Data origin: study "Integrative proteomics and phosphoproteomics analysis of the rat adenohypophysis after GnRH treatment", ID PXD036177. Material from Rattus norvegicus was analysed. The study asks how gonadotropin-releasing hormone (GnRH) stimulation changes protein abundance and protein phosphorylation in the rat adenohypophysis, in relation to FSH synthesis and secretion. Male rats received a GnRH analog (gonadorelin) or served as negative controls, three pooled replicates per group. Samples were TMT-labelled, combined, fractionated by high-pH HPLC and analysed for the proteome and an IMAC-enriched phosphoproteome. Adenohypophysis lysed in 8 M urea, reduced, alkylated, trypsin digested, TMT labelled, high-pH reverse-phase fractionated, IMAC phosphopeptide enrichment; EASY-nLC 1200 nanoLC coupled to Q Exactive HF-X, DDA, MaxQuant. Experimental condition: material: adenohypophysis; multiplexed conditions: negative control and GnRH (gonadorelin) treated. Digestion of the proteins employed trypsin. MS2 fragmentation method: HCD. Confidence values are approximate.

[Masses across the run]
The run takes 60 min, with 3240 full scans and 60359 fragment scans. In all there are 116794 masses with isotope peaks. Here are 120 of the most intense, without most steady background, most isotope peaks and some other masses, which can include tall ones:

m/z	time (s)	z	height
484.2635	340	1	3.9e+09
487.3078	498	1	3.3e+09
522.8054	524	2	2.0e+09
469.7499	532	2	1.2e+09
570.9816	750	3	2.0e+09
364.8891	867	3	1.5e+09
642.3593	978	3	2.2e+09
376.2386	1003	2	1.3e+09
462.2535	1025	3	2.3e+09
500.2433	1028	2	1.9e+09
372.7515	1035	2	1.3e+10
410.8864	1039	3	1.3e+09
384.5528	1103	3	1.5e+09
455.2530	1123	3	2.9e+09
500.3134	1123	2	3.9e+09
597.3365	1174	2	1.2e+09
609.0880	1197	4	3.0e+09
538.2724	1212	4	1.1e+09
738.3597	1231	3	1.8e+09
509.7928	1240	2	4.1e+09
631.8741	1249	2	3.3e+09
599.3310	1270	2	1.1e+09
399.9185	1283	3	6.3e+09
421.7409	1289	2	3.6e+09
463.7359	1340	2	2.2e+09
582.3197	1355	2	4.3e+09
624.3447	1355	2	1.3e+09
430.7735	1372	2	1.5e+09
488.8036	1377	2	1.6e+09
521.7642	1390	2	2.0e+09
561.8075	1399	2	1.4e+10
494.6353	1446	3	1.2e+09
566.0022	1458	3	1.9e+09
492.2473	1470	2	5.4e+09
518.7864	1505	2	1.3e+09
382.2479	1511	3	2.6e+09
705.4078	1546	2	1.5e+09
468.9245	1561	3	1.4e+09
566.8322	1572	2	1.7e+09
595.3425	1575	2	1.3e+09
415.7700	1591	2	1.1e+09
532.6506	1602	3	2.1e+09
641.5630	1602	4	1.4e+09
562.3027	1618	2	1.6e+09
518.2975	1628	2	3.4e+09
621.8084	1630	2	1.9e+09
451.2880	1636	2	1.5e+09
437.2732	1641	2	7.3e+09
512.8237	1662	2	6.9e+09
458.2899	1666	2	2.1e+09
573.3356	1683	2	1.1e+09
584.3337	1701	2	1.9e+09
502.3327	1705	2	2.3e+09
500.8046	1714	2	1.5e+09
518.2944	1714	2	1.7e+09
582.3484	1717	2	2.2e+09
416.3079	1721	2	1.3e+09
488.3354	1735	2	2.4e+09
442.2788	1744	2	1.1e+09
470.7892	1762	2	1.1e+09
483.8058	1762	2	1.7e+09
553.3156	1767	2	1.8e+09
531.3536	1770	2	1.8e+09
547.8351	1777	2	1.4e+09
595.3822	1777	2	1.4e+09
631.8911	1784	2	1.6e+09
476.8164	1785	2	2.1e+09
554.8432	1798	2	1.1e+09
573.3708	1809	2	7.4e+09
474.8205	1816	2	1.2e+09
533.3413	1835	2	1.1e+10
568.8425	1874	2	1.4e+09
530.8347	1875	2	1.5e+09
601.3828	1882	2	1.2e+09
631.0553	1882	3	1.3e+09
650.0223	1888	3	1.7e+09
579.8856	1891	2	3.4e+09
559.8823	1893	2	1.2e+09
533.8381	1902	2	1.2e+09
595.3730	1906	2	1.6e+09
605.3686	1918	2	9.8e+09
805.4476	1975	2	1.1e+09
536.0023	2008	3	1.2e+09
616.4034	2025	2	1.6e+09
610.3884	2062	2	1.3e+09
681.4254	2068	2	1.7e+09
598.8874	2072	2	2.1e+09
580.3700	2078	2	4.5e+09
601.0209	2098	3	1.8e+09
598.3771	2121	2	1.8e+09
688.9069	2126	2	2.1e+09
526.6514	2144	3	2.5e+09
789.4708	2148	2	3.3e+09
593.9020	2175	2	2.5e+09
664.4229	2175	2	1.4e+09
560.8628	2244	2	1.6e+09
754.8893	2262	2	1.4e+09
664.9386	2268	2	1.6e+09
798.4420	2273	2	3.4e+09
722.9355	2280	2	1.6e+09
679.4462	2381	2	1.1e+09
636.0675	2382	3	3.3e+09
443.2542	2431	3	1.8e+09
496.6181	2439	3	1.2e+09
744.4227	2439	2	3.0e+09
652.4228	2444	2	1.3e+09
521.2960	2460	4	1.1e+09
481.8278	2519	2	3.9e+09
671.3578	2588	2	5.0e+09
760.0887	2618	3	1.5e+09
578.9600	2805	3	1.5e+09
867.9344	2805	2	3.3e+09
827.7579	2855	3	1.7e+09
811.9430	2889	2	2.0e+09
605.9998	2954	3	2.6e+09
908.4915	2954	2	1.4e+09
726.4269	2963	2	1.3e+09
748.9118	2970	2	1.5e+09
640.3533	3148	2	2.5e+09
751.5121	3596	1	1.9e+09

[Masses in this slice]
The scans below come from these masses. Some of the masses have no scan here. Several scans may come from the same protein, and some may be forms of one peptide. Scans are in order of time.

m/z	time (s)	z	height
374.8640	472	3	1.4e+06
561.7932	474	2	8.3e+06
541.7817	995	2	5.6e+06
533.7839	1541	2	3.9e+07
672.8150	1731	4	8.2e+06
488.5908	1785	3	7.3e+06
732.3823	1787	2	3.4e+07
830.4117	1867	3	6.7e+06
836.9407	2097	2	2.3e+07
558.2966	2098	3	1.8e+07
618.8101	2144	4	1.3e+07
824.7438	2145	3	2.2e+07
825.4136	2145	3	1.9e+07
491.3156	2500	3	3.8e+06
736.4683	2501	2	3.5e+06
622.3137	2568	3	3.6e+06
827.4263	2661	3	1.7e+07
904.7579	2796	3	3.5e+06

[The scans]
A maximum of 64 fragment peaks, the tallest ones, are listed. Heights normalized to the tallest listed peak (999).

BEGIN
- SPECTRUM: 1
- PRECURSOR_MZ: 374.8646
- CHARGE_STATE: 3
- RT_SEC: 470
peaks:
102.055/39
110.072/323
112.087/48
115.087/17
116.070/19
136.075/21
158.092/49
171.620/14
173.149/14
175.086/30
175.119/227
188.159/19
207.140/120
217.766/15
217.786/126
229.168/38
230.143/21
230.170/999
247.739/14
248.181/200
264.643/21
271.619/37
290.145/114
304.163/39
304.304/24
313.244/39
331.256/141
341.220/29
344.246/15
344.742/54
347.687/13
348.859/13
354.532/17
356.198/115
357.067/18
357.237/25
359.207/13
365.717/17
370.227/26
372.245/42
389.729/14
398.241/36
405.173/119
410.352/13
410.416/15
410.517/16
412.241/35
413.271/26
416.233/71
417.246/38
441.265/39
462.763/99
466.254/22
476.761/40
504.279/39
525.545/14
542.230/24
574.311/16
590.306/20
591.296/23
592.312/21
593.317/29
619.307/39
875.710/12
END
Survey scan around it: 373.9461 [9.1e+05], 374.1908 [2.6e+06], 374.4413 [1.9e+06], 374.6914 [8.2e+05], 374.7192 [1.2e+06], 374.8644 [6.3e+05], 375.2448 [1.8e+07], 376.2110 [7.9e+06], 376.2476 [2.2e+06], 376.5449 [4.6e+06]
Identified fragments:
ion	m/z
E immonium	102.06
R-NH3 immonium	112.09
y1-NH3	158.09
y1	175.12
whole tag	230.17
y2	304.16
b2-CH4SO	370.23
y3	417.25
b3-CH4SO	441.27
y4	504.28
b4	619.31
Assignment: [+229.1629]-M[+15.9949]GANSLER
Probability correct: 90%

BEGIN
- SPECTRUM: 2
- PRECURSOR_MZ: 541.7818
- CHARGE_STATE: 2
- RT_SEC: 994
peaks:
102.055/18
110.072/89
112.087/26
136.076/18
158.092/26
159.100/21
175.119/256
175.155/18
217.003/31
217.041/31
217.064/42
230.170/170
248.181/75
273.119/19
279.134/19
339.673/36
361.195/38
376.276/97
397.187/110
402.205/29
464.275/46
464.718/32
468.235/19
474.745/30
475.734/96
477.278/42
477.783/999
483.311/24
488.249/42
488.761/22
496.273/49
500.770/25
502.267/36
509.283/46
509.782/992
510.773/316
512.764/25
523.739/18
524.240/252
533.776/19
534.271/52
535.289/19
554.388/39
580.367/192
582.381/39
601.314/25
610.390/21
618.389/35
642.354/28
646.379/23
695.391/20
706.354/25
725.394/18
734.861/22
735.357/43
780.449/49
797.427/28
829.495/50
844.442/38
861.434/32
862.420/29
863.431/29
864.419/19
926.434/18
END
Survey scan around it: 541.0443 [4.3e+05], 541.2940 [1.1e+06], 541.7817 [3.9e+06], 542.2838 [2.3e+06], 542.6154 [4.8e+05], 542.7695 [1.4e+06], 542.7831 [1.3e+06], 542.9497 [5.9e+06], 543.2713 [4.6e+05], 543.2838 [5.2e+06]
Identified fragments:
ion	m/z
R-NH3 immonium	112.09
y1-NH3	158.09
y1	175.12
whole tag	230.17
y2-NH3	273.12
b3-CH4SO	483.31
p-CH4SO^2+	509.78
b4-CH4SO	582.38
a4	618.39
y6-CH4SO	642.35
b4	646.38
y6	706.35
b6-CH4SO	844.44
Assignment: [+229.1629]-M[+15.9949]GLVM[+15.9949]DR
Probability correct: 90%

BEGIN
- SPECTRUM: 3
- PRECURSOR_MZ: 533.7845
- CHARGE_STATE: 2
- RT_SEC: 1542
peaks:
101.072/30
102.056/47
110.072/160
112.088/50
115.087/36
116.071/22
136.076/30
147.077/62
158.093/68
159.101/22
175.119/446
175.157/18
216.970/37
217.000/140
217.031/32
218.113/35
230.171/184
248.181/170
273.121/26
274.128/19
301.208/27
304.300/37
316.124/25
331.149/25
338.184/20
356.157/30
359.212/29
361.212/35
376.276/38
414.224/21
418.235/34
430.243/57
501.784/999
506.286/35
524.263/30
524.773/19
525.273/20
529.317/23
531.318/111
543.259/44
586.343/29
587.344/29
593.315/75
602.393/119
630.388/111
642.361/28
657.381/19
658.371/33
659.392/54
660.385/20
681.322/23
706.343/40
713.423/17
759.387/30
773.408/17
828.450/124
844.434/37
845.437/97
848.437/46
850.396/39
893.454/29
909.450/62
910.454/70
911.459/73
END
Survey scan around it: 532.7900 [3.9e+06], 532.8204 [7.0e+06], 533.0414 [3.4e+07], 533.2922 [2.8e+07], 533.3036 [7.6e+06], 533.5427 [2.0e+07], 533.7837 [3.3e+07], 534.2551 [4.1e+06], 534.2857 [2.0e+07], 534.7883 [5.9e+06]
Identified fragments:
ion	m/z
R-NH3 immonium	112.09
y1-NH3	158.09
y1	175.12
whole tag	230.17
y2-NH3	273.12
b1	361.21
b2	418.24
p-CH4SO^2+	501.78
p-H2O^2+	524.77
p-NH3^2+	525.27
b3	531.32
a4	602.39
b4	630.39
y6-CH4SO	642.36
b5-CH4SO	713.42
b6-CH4SO	828.45
Assignment: [+229.1629]-MGLVM[+15.9949]DR
Probability correct: 95%

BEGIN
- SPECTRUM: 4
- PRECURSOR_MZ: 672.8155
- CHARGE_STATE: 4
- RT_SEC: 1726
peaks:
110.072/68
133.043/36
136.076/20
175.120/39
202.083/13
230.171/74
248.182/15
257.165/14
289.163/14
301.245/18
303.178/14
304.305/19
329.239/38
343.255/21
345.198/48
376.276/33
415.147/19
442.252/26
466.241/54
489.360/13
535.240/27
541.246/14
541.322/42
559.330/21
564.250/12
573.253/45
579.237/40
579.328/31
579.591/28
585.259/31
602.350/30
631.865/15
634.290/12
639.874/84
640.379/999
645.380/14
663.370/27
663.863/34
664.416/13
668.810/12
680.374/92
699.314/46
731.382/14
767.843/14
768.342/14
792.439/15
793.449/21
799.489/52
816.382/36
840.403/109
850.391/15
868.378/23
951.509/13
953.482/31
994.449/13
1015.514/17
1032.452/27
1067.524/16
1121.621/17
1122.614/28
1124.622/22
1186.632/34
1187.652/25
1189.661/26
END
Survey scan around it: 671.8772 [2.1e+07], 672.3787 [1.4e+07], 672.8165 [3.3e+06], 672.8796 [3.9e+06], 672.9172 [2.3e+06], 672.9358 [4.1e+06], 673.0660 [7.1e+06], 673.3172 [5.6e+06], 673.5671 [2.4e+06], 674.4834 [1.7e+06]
Identified fragments:
ion	m/z
H immonium	110.07
C(cam) immonium	133.04
Y immonium	136.08
y1	175.12
whole tag	230.17
y2	303.18
b1	345.20
b2	442.25
y3	466.24
b12^3+	541.25
b3	541.32
y4	579.33
b8^2+	585.26
y5	680.37
b10^2+	699.31
b11^2+	767.84
b11^2+ isotope	768.34
b5	816.38
y6	840.40
b13^2+	868.38
y7	953.48
y16^2+	994.45
b7	1032.45
y8	1067.52
Assignment: [+229.1629]-DPVC[+57.0215]DTDHVEHSNLC[+57.0215]TLYQR
Probability correct: 99%

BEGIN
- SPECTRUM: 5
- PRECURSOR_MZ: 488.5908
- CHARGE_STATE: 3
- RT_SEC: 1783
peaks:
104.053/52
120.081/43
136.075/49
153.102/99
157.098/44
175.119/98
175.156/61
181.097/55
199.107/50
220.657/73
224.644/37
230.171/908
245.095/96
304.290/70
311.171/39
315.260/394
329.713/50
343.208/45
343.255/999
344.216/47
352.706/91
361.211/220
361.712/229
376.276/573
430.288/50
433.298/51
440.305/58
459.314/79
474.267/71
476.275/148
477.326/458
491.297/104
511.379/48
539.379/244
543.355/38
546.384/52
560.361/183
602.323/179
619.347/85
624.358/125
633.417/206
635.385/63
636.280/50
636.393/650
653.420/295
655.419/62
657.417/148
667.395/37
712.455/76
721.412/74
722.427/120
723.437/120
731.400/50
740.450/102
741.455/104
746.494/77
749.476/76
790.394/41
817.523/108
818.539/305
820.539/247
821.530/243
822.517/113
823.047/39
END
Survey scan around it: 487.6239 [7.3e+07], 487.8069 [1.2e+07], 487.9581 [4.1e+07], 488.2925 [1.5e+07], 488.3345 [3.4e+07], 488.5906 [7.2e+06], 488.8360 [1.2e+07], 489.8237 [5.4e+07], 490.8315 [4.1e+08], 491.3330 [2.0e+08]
Identified fragments:
ion	m/z
M immonium	104.05
y1	175.12
whole tag	230.17
y4	474.27
b2	476.28
y6	602.32
b5-CH4SO	667.40
b5	731.40
y8	790.39
Assignment: [+229.1629]-M[+15.9949]VPTGMGAGLER
Probability correct: 90%

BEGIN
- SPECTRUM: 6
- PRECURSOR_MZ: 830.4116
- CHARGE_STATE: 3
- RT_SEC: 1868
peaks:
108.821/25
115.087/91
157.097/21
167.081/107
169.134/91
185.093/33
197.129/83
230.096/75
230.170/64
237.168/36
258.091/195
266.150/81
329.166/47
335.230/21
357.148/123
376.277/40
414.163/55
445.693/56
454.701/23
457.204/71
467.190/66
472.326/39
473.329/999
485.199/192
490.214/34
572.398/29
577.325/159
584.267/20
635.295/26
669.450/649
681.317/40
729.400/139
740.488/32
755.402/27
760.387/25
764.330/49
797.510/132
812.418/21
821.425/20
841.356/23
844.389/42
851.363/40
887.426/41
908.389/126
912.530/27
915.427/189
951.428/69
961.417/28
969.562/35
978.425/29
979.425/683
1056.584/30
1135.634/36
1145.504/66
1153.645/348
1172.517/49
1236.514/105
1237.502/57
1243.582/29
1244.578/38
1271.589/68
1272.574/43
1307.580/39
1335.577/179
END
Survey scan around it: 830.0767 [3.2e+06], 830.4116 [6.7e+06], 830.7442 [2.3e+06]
Identified fragments:
ion	m/z
int. PS-CO	157.10
int. PS-H2O	167.08
int. VP-CO	169.13
int. PS	185.09
int. VP	197.13
int. PC[+57.0215]-CO	230.10
whole tag	230.17
y2^2+	237.17
int. PC[+57.0215]	258.09
y4^2+	335.23
y1	376.28
int. PSGN[+0.9840]G	414.16
y2	473.33
int. PSGN[+0.9840]GA	485.20
y3	572.40
y10^2+	577.33
b3	635.30
y4	669.45
y5	740.49
y13^2+	755.40
b4	764.33
y6	797.51
b6-CH4SO	844.39
b5	851.36
b6	908.39
y7	912.53
b7-CH4SO	915.43
a7	951.43
b7-H2O	961.42
y8	969.56
b7	979.43
y9	1056.58
y10-H2O	1135.63
y10	1153.65
b9-CH4SO	1172.52
b9	1236.51
a10	1307.58
b10	1335.58
Assignment: [+229.1629]-M[+15.9949]EEESGAPC[+57.0215]VPSGN[+0.9840]GAPVPK[+229.1629] isolated at M+1
Probability correct: 90%

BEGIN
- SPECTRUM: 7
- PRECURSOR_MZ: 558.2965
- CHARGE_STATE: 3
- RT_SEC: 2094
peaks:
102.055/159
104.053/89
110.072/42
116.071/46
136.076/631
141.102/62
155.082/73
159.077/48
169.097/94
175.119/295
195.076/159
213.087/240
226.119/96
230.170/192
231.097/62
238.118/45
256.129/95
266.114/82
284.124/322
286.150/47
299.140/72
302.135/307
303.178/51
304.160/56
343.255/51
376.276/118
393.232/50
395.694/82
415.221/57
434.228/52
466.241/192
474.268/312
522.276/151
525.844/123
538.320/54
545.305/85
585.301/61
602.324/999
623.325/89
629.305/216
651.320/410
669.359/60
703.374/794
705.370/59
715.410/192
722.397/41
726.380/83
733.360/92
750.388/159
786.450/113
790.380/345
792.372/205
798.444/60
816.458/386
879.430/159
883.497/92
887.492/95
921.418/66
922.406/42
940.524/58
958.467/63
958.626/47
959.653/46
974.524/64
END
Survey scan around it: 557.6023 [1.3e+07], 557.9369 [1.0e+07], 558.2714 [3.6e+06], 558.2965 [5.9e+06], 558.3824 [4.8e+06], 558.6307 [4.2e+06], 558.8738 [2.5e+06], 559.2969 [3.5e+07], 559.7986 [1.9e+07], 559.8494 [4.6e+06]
Identified fragments:
ion	m/z
E immonium	102.06
M immonium	104.05
y1	175.12
int. GPA	226.12
whole tag	230.17
y2-H2O	286.15
y2	304.16
b2	434.23
y4	474.27
b4-CH4SO	538.32
y5	545.31
y6-NH3	585.30
b4	602.32
b5-CH4SO	669.36
y7	715.41
b6-CH4SO	726.38
b5	733.36
y8	786.45
b6	790.38
y9	883.50
y10	940.52
b8	958.47
Assignment: [+229.1629]-M[+15.9949]GPAMGPALGAGIER
Probability correct: 95%
Likely also present: [+229.1629]-YEEVEYYYQR/3 at m/z 557.60, with y2 303.18, y3 466.24, b2 522.28, y4 629.31, b3 651.32, b4 750.39, y5 792.37, b5 879.43

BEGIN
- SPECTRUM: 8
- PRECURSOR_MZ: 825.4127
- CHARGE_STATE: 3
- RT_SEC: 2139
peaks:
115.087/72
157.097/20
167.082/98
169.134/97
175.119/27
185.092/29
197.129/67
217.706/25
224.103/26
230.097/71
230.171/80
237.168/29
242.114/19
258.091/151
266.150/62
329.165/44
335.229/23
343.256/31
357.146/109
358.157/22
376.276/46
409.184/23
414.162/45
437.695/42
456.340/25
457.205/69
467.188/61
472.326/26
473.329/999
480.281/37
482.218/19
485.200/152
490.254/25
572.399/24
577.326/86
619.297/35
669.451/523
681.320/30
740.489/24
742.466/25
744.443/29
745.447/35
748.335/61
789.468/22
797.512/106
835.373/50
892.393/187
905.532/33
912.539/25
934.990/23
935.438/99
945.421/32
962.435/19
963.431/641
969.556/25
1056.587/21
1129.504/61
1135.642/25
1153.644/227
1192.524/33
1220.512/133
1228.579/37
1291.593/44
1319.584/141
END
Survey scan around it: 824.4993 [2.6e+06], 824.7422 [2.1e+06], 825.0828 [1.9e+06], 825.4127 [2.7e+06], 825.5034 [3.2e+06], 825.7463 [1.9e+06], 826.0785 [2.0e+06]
Identified fragments:
ion	m/z
int. PS-CO	157.10
int. PS-H2O	167.08
int. VP-CO	169.13
int. PS	185.09
int. VP	197.13
int. PSG-H2O	224.10
int. PC[+57.0215]-CO	230.10
whole tag	230.17
y2^2+	237.17
int. PSG	242.11
int. PC[+57.0215]	258.09
y4^2+	335.23
y1	376.28
int. PSGN[+0.9840]G	414.16
y2	473.33
int. PSGN[+0.9840]GA	485.20
b2	490.25
y3	572.40
y10^2+	577.33
b3	619.30
y4	669.45
y5	740.49
b4	748.34
y6	797.51
b5	835.37
b6	892.39
y7	912.54
a7	935.44
b7-H2O	945.42
b7	963.43
y8	969.56
y9	1056.59
y10-H2O	1135.64
y10	1153.64
a9	1192.52
b9	1220.51
a10	1291.59
b10	1319.58
Assignment: [+229.1629]-MEEESGAPC[+57.0215]VPSGN[+0.9840]GAPVPK[+229.1629] isolated at M+2
Probability correct: 90%

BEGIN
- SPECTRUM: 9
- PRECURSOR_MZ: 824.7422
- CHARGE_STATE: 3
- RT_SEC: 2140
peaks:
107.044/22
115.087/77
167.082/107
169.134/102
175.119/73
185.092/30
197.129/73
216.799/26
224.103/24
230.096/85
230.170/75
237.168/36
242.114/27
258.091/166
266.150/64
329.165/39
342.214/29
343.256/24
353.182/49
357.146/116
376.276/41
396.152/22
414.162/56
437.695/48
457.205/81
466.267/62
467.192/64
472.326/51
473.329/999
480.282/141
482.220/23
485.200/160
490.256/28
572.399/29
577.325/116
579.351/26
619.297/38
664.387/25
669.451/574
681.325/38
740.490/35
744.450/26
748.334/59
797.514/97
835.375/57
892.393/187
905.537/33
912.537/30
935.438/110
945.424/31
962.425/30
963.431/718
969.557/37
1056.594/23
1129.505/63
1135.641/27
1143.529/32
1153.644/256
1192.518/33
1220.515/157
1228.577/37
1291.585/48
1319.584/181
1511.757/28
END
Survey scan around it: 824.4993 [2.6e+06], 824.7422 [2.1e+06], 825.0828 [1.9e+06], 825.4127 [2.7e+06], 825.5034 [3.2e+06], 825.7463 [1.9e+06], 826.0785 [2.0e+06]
Identified fragments:
ion	m/z
int. PS-H2O	167.08
int. VP-CO	169.13
int. PS	185.09
int. VP	197.13
int. PSG-H2O	224.10
int. PC[+57.0215]-CO	230.10
whole tag	230.17
y2^2+	237.17
int. PSG	242.11
int. PC[+57.0215]	258.09
y1	376.28
int. PSGN[+0.9840]G	414.16
y2	473.33
int. PSGN[+0.9840]GA	485.20
b2	490.26
y3	572.40
y10^2+	577.33
b3	619.30
y4	669.45
y5	740.49
b4	748.33
y6	797.51
b5	835.38
b6	892.39
y7	912.54
a7	935.44
b7-H2O	945.42
b7	963.43
y8	969.56
y9	1056.59
y10-H2O	1135.64
y10	1153.64
a9	1192.52
b9	1220.52
a10	1291.59
b10	1319.58
Assignment: [+229.1629]-MEEESGAPC[+57.0215]VPSGN[+0.9840]GAPVPK[+229.1629]
Probability correct: 99%

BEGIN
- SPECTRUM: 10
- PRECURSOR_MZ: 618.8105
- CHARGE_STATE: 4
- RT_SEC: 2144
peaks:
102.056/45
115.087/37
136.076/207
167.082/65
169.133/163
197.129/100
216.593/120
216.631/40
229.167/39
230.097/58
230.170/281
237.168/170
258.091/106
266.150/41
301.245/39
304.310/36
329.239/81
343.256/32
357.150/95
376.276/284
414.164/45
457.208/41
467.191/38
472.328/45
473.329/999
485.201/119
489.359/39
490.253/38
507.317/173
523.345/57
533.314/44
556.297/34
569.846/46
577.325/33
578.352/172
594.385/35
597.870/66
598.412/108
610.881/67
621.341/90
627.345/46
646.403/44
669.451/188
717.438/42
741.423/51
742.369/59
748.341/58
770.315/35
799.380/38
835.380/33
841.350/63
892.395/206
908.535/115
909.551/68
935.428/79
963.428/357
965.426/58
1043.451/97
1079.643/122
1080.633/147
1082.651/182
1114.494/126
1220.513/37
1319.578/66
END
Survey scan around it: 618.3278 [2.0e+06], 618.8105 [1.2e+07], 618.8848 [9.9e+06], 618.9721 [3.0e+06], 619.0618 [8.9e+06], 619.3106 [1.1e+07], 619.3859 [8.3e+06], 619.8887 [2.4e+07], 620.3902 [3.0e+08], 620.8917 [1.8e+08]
Same neutral mass as scan 9, in a different charge state and at about the same time. Shared peaks include that scan's b7, b9, b10, y1, y2, y2^2+, y4 and y10^2+.
Identified fragments:
ion	m/z
E immonium	102.06
whole tag	230.17
y2^2+	237.17
y1	376.28
int. PSGN[+0.9840]G	414.16
y2	473.33
int. PSGN[+0.9840]GA	485.20
b2	490.25
y10^2+	577.33
y4	669.45
b4	748.34
b5	835.38
b6	892.40
b7	963.43
b9	1220.51
b10	1319.58
Assignment: [+229.1629]-MEEESGAPC[+57.0215]VPSGN[+0.9840]GAPVPK[+229.1629]
Probability correct: 90%

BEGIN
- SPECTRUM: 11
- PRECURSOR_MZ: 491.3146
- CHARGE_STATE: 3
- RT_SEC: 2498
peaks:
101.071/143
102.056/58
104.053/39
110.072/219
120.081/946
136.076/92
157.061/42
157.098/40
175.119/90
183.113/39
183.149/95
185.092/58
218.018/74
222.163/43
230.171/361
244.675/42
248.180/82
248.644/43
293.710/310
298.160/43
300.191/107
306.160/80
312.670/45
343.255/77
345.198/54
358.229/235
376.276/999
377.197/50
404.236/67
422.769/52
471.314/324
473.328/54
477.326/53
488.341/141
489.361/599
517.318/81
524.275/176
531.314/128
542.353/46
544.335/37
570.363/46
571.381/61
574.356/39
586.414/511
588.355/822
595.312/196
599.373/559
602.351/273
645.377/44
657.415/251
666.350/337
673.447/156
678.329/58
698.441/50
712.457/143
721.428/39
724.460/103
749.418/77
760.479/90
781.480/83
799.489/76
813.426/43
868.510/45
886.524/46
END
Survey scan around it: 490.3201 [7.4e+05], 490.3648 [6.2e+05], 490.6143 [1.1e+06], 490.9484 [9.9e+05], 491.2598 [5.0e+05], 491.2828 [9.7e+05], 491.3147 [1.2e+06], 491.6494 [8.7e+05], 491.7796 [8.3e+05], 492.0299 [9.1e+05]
Identified fragments:
ion	m/z
Q immonium	101.07
int. SP-CO	157.10
int. SP	185.09
whole tag	230.17
y3^2+	293.71
b1	358.23
y1	376.28
b2	471.31
y2	489.36
a3	571.38
y3	586.41
b3	599.37
y4	673.45
b4	712.46
y5	760.48
b5-H2O	781.48
b5	799.49
b6-H2O	868.51
b6	886.52
Assignment: [+229.1629]-QLQLSSPLK[+229.1629]
Probability correct: 99%

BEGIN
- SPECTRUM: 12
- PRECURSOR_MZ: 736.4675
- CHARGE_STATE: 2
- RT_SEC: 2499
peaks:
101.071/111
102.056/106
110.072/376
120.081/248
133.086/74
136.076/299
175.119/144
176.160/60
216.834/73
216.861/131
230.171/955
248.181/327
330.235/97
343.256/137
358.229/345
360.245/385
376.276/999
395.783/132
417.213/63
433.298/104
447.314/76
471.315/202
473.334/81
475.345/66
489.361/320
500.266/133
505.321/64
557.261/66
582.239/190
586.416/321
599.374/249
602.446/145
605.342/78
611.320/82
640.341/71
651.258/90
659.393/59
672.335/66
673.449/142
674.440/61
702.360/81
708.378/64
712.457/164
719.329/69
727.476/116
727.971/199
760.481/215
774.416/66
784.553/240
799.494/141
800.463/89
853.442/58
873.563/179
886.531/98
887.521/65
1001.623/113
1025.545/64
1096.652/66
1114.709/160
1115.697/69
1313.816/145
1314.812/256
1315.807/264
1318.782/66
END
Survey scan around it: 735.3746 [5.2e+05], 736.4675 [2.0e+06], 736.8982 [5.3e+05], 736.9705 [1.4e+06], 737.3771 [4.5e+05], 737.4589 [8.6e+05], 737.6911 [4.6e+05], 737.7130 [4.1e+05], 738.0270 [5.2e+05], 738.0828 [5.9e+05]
Same neutral mass as scan 11, at another charge and at about the same time. Shared peaks include scan 11's b4, b5, b6, y1, y2, y3, y4 and y5.
Identified fragments:
ion	m/z
Q immonium	101.07
whole tag	230.17
a1	330.24
b1	358.23
y1	376.28
b2	471.32
y2	489.36
y3	586.42
b3	599.37
y4	673.45
b4	712.46
y5	760.48
b5	799.49
y6	873.56
b6	886.53
y7	1001.62
b8	1096.65
y8	1114.71
Assignment: [+229.1629]-QLQLSSPLK[+229.1629]
Probability correct: 99%

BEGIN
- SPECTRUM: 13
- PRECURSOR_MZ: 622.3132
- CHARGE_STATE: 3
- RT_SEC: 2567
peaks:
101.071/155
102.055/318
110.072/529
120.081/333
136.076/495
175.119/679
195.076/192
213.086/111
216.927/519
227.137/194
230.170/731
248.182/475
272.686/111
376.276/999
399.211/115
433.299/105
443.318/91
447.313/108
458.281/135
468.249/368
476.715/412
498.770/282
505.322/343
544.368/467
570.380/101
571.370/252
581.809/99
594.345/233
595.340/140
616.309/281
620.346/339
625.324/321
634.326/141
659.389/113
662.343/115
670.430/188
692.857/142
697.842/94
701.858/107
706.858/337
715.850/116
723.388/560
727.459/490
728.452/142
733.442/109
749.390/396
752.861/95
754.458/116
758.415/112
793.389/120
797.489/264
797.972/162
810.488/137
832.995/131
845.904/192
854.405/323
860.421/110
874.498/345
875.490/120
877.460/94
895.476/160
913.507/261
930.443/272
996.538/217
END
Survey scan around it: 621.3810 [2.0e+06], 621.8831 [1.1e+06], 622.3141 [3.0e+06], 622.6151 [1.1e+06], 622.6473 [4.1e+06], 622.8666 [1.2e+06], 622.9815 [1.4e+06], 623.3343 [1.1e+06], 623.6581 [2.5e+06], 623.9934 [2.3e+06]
Identified fragments:
ion	m/z
E immonium	102.06
H immonium	110.07
y1	175.12
whole tag	230.17
p-H2O^3+	616.31
y6	662.34
b12-H2O^2+	715.85
y14^2+	752.86
y7	793.39
b14^2+	845.90
y8	930.44
Assignment: [+229.1629]-MGPLGLDHMASSIER plus a sodium ion in place of a proton (+21.982 Da), site not determined
Probability correct: 40%

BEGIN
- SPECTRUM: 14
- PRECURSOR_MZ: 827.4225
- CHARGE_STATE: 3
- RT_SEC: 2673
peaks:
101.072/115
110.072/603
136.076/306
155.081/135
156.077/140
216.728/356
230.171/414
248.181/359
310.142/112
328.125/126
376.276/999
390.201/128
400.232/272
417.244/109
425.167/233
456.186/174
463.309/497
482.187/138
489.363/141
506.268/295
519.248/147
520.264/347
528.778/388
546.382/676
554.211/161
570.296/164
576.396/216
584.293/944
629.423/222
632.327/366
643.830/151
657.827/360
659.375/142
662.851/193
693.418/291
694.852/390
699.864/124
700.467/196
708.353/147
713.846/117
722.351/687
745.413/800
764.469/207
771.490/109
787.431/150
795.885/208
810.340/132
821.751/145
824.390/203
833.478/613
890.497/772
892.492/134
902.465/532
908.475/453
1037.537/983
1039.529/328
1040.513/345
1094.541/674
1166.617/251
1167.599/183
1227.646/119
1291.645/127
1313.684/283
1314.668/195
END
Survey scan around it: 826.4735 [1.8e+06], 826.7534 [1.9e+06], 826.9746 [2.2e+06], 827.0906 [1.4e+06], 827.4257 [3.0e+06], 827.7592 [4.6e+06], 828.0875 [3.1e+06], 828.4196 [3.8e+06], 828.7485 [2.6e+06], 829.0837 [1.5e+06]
Identified fragments:
ion	m/z
Q immonium	101.07
H immonium	110.07
int. GP	155.08
whole tag	230.17
y1	376.28
b1	390.20
y5^2+	417.24
y2	463.31
b7^2+	520.26
y3	576.40
b8^2+	584.29
b9^2+	657.83
b4	659.38
b10-NH3^2+	713.85
b10^2+	722.35
b5	787.43
b11^2+	795.89
p-NH3^3+	821.75
b12^2+	824.39
y5	833.48
y6	890.50
b6	902.47
y16-NH3^2+	1037.54
b7	1039.53
y8	1166.62
b8	1167.60
y9	1313.68
b9	1314.67
Assignment: [+229.1629]-C[+57.0215]VGLQDHQFEFGPC[+57.0215]ISK[+229.1629]
Probability correct: 99%

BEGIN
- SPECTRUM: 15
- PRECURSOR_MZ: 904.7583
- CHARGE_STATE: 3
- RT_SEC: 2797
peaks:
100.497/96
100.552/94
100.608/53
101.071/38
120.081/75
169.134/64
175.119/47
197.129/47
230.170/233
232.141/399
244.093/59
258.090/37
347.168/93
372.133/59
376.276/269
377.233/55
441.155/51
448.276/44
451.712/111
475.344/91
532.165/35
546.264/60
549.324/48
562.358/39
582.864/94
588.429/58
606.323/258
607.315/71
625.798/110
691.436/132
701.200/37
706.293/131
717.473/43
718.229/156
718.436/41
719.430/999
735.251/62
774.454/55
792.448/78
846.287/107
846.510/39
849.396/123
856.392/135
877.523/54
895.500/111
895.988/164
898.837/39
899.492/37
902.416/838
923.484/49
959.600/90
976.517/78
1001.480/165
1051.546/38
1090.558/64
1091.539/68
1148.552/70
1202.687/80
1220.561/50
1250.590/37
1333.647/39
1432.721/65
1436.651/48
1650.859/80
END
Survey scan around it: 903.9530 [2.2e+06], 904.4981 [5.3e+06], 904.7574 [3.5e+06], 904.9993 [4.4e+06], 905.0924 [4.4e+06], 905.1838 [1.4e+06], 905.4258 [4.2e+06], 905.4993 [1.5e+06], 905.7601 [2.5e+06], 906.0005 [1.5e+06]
Identified fragments:
ion	m/z
Q immonium	101.07
F immonium	120.08
int. VP-CO	169.13
y1	175.12
int. VP	197.13
whole tag	230.17
y2	232.14
int. DQ	244.09
int. PC[+57.0215]	258.09
y3	347.17
int. PC[+57.0215]N	372.13
b2	448.28
y8^2+	451.71
int. PC[+57.0215]NC[+57.0215]	532.17
y5	546.26
b3	549.32
a5	691.44
y6	706.29
int. PC[+57.0215]NC[+57.0215]AD	718.23
b5	719.43
y8	902.42
b7	976.52
y9	1001.48
b8	1090.56
y10	1148.55
b9	1250.59
b11	1436.65
Assignment: [+229.1629]-AFTGLPC[+57.0215]NC[+57.0215]ADQFVPVC[+57.0215]AQN[+0.9840]GR
Probability correct: 99%

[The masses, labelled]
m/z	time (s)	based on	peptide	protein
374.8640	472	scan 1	[+229.1629]-M[+15.9949]GANSLER	Hnrnpm
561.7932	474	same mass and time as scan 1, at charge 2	[+229.1629]-M[+15.9949]GANSLER	Hnrnpm
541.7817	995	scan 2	[+229.1629]-M[+15.9949]GLVM[+15.9949]DR	Hnrnpm
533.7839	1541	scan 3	[+229.1629]-MGLVM[+15.9949]DR	Hnrnpm
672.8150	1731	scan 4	[+229.1629]-DPVC[+57.0215]DTDHVEHSNLC[+57.0215]TLYQR	Reck
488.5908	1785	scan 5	[+229.1629]-M[+15.9949]VPTGMGAGLER	Hnrnpm
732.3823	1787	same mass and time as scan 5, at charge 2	[+229.1629]-M[+15.9949]VPTGMGAGLER	Hnrnpm
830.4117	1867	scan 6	[+229.1629]-M[+15.9949]EEESGAPC[+57.0215]VPSGN[+0.9840]GAPVPK[+229.1629] isolated at M+1	Hnrnpm
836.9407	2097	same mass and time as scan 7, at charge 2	[+229.1629]-M[+15.9949]GPAMGPALGAGIER	Hnrnpm
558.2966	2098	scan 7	[+229.1629]-M[+15.9949]GPAMGPALGAGIER	Hnrnpm
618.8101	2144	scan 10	[+229.1629]-MEEESGAPC[+57.0215]VPSGN[+0.9840]GAPVPK[+229.1629]	Hnrnpm
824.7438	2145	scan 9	[+229.1629]-MEEESGAPC[+57.0215]VPSGN[+0.9840]GAPVPK[+229.1629]	Hnrnpm
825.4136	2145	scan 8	[+229.1629]-MEEESGAPC[+57.0215]VPSGN[+0.9840]GAPVPK[+229.1629] isolated at M+2	Hnrnpm
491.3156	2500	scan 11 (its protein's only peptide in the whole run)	[+229.1629]-QLQLSSPLK[+229.1629]	Cfap53 (rests on one peptide)
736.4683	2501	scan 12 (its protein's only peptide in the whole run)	[+229.1629]-QLQLSSPLK[+229.1629]	Cfap53 (rests on one peptide)
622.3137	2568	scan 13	[+229.1629]-MGPLGLDHMASSIER and a sodium ion in place of a proton (+21.982 Da), position not fixed by the fragments (only a guess)	Hnrnpm, if the peptide is right
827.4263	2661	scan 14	[+229.1629]-C[+57.0215]VGLQDHQFEFGPC[+57.0215]ISK[+229.1629]	Reck
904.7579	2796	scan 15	[+229.1629]-AFTGLPC[+57.0215]NC[+57.0215]ADQFVPVC[+57.0215]AQN[+0.9840]GR	Reck

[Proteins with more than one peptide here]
- Scans 1, 2, 3, 5, 6, 7, 8, 9 and 10: 5 peptides of Heterogeneous nuclear ribonucleoprotein M (Hnrnpm, Q62826). These scans cover residues 18-37, 397-403, 492-503, 531-538 and 552-566 of its 690 residues. Scan 13 may belong here too.
- Scans 4, 14 and 15: 3 peptides of Reversion-inducing-cysteine-rich protein with kazal motifs (Reck, A0A8I5ZRL0). These scans cover residues 654-675, 685-701 and 748-767 of its 999 residues.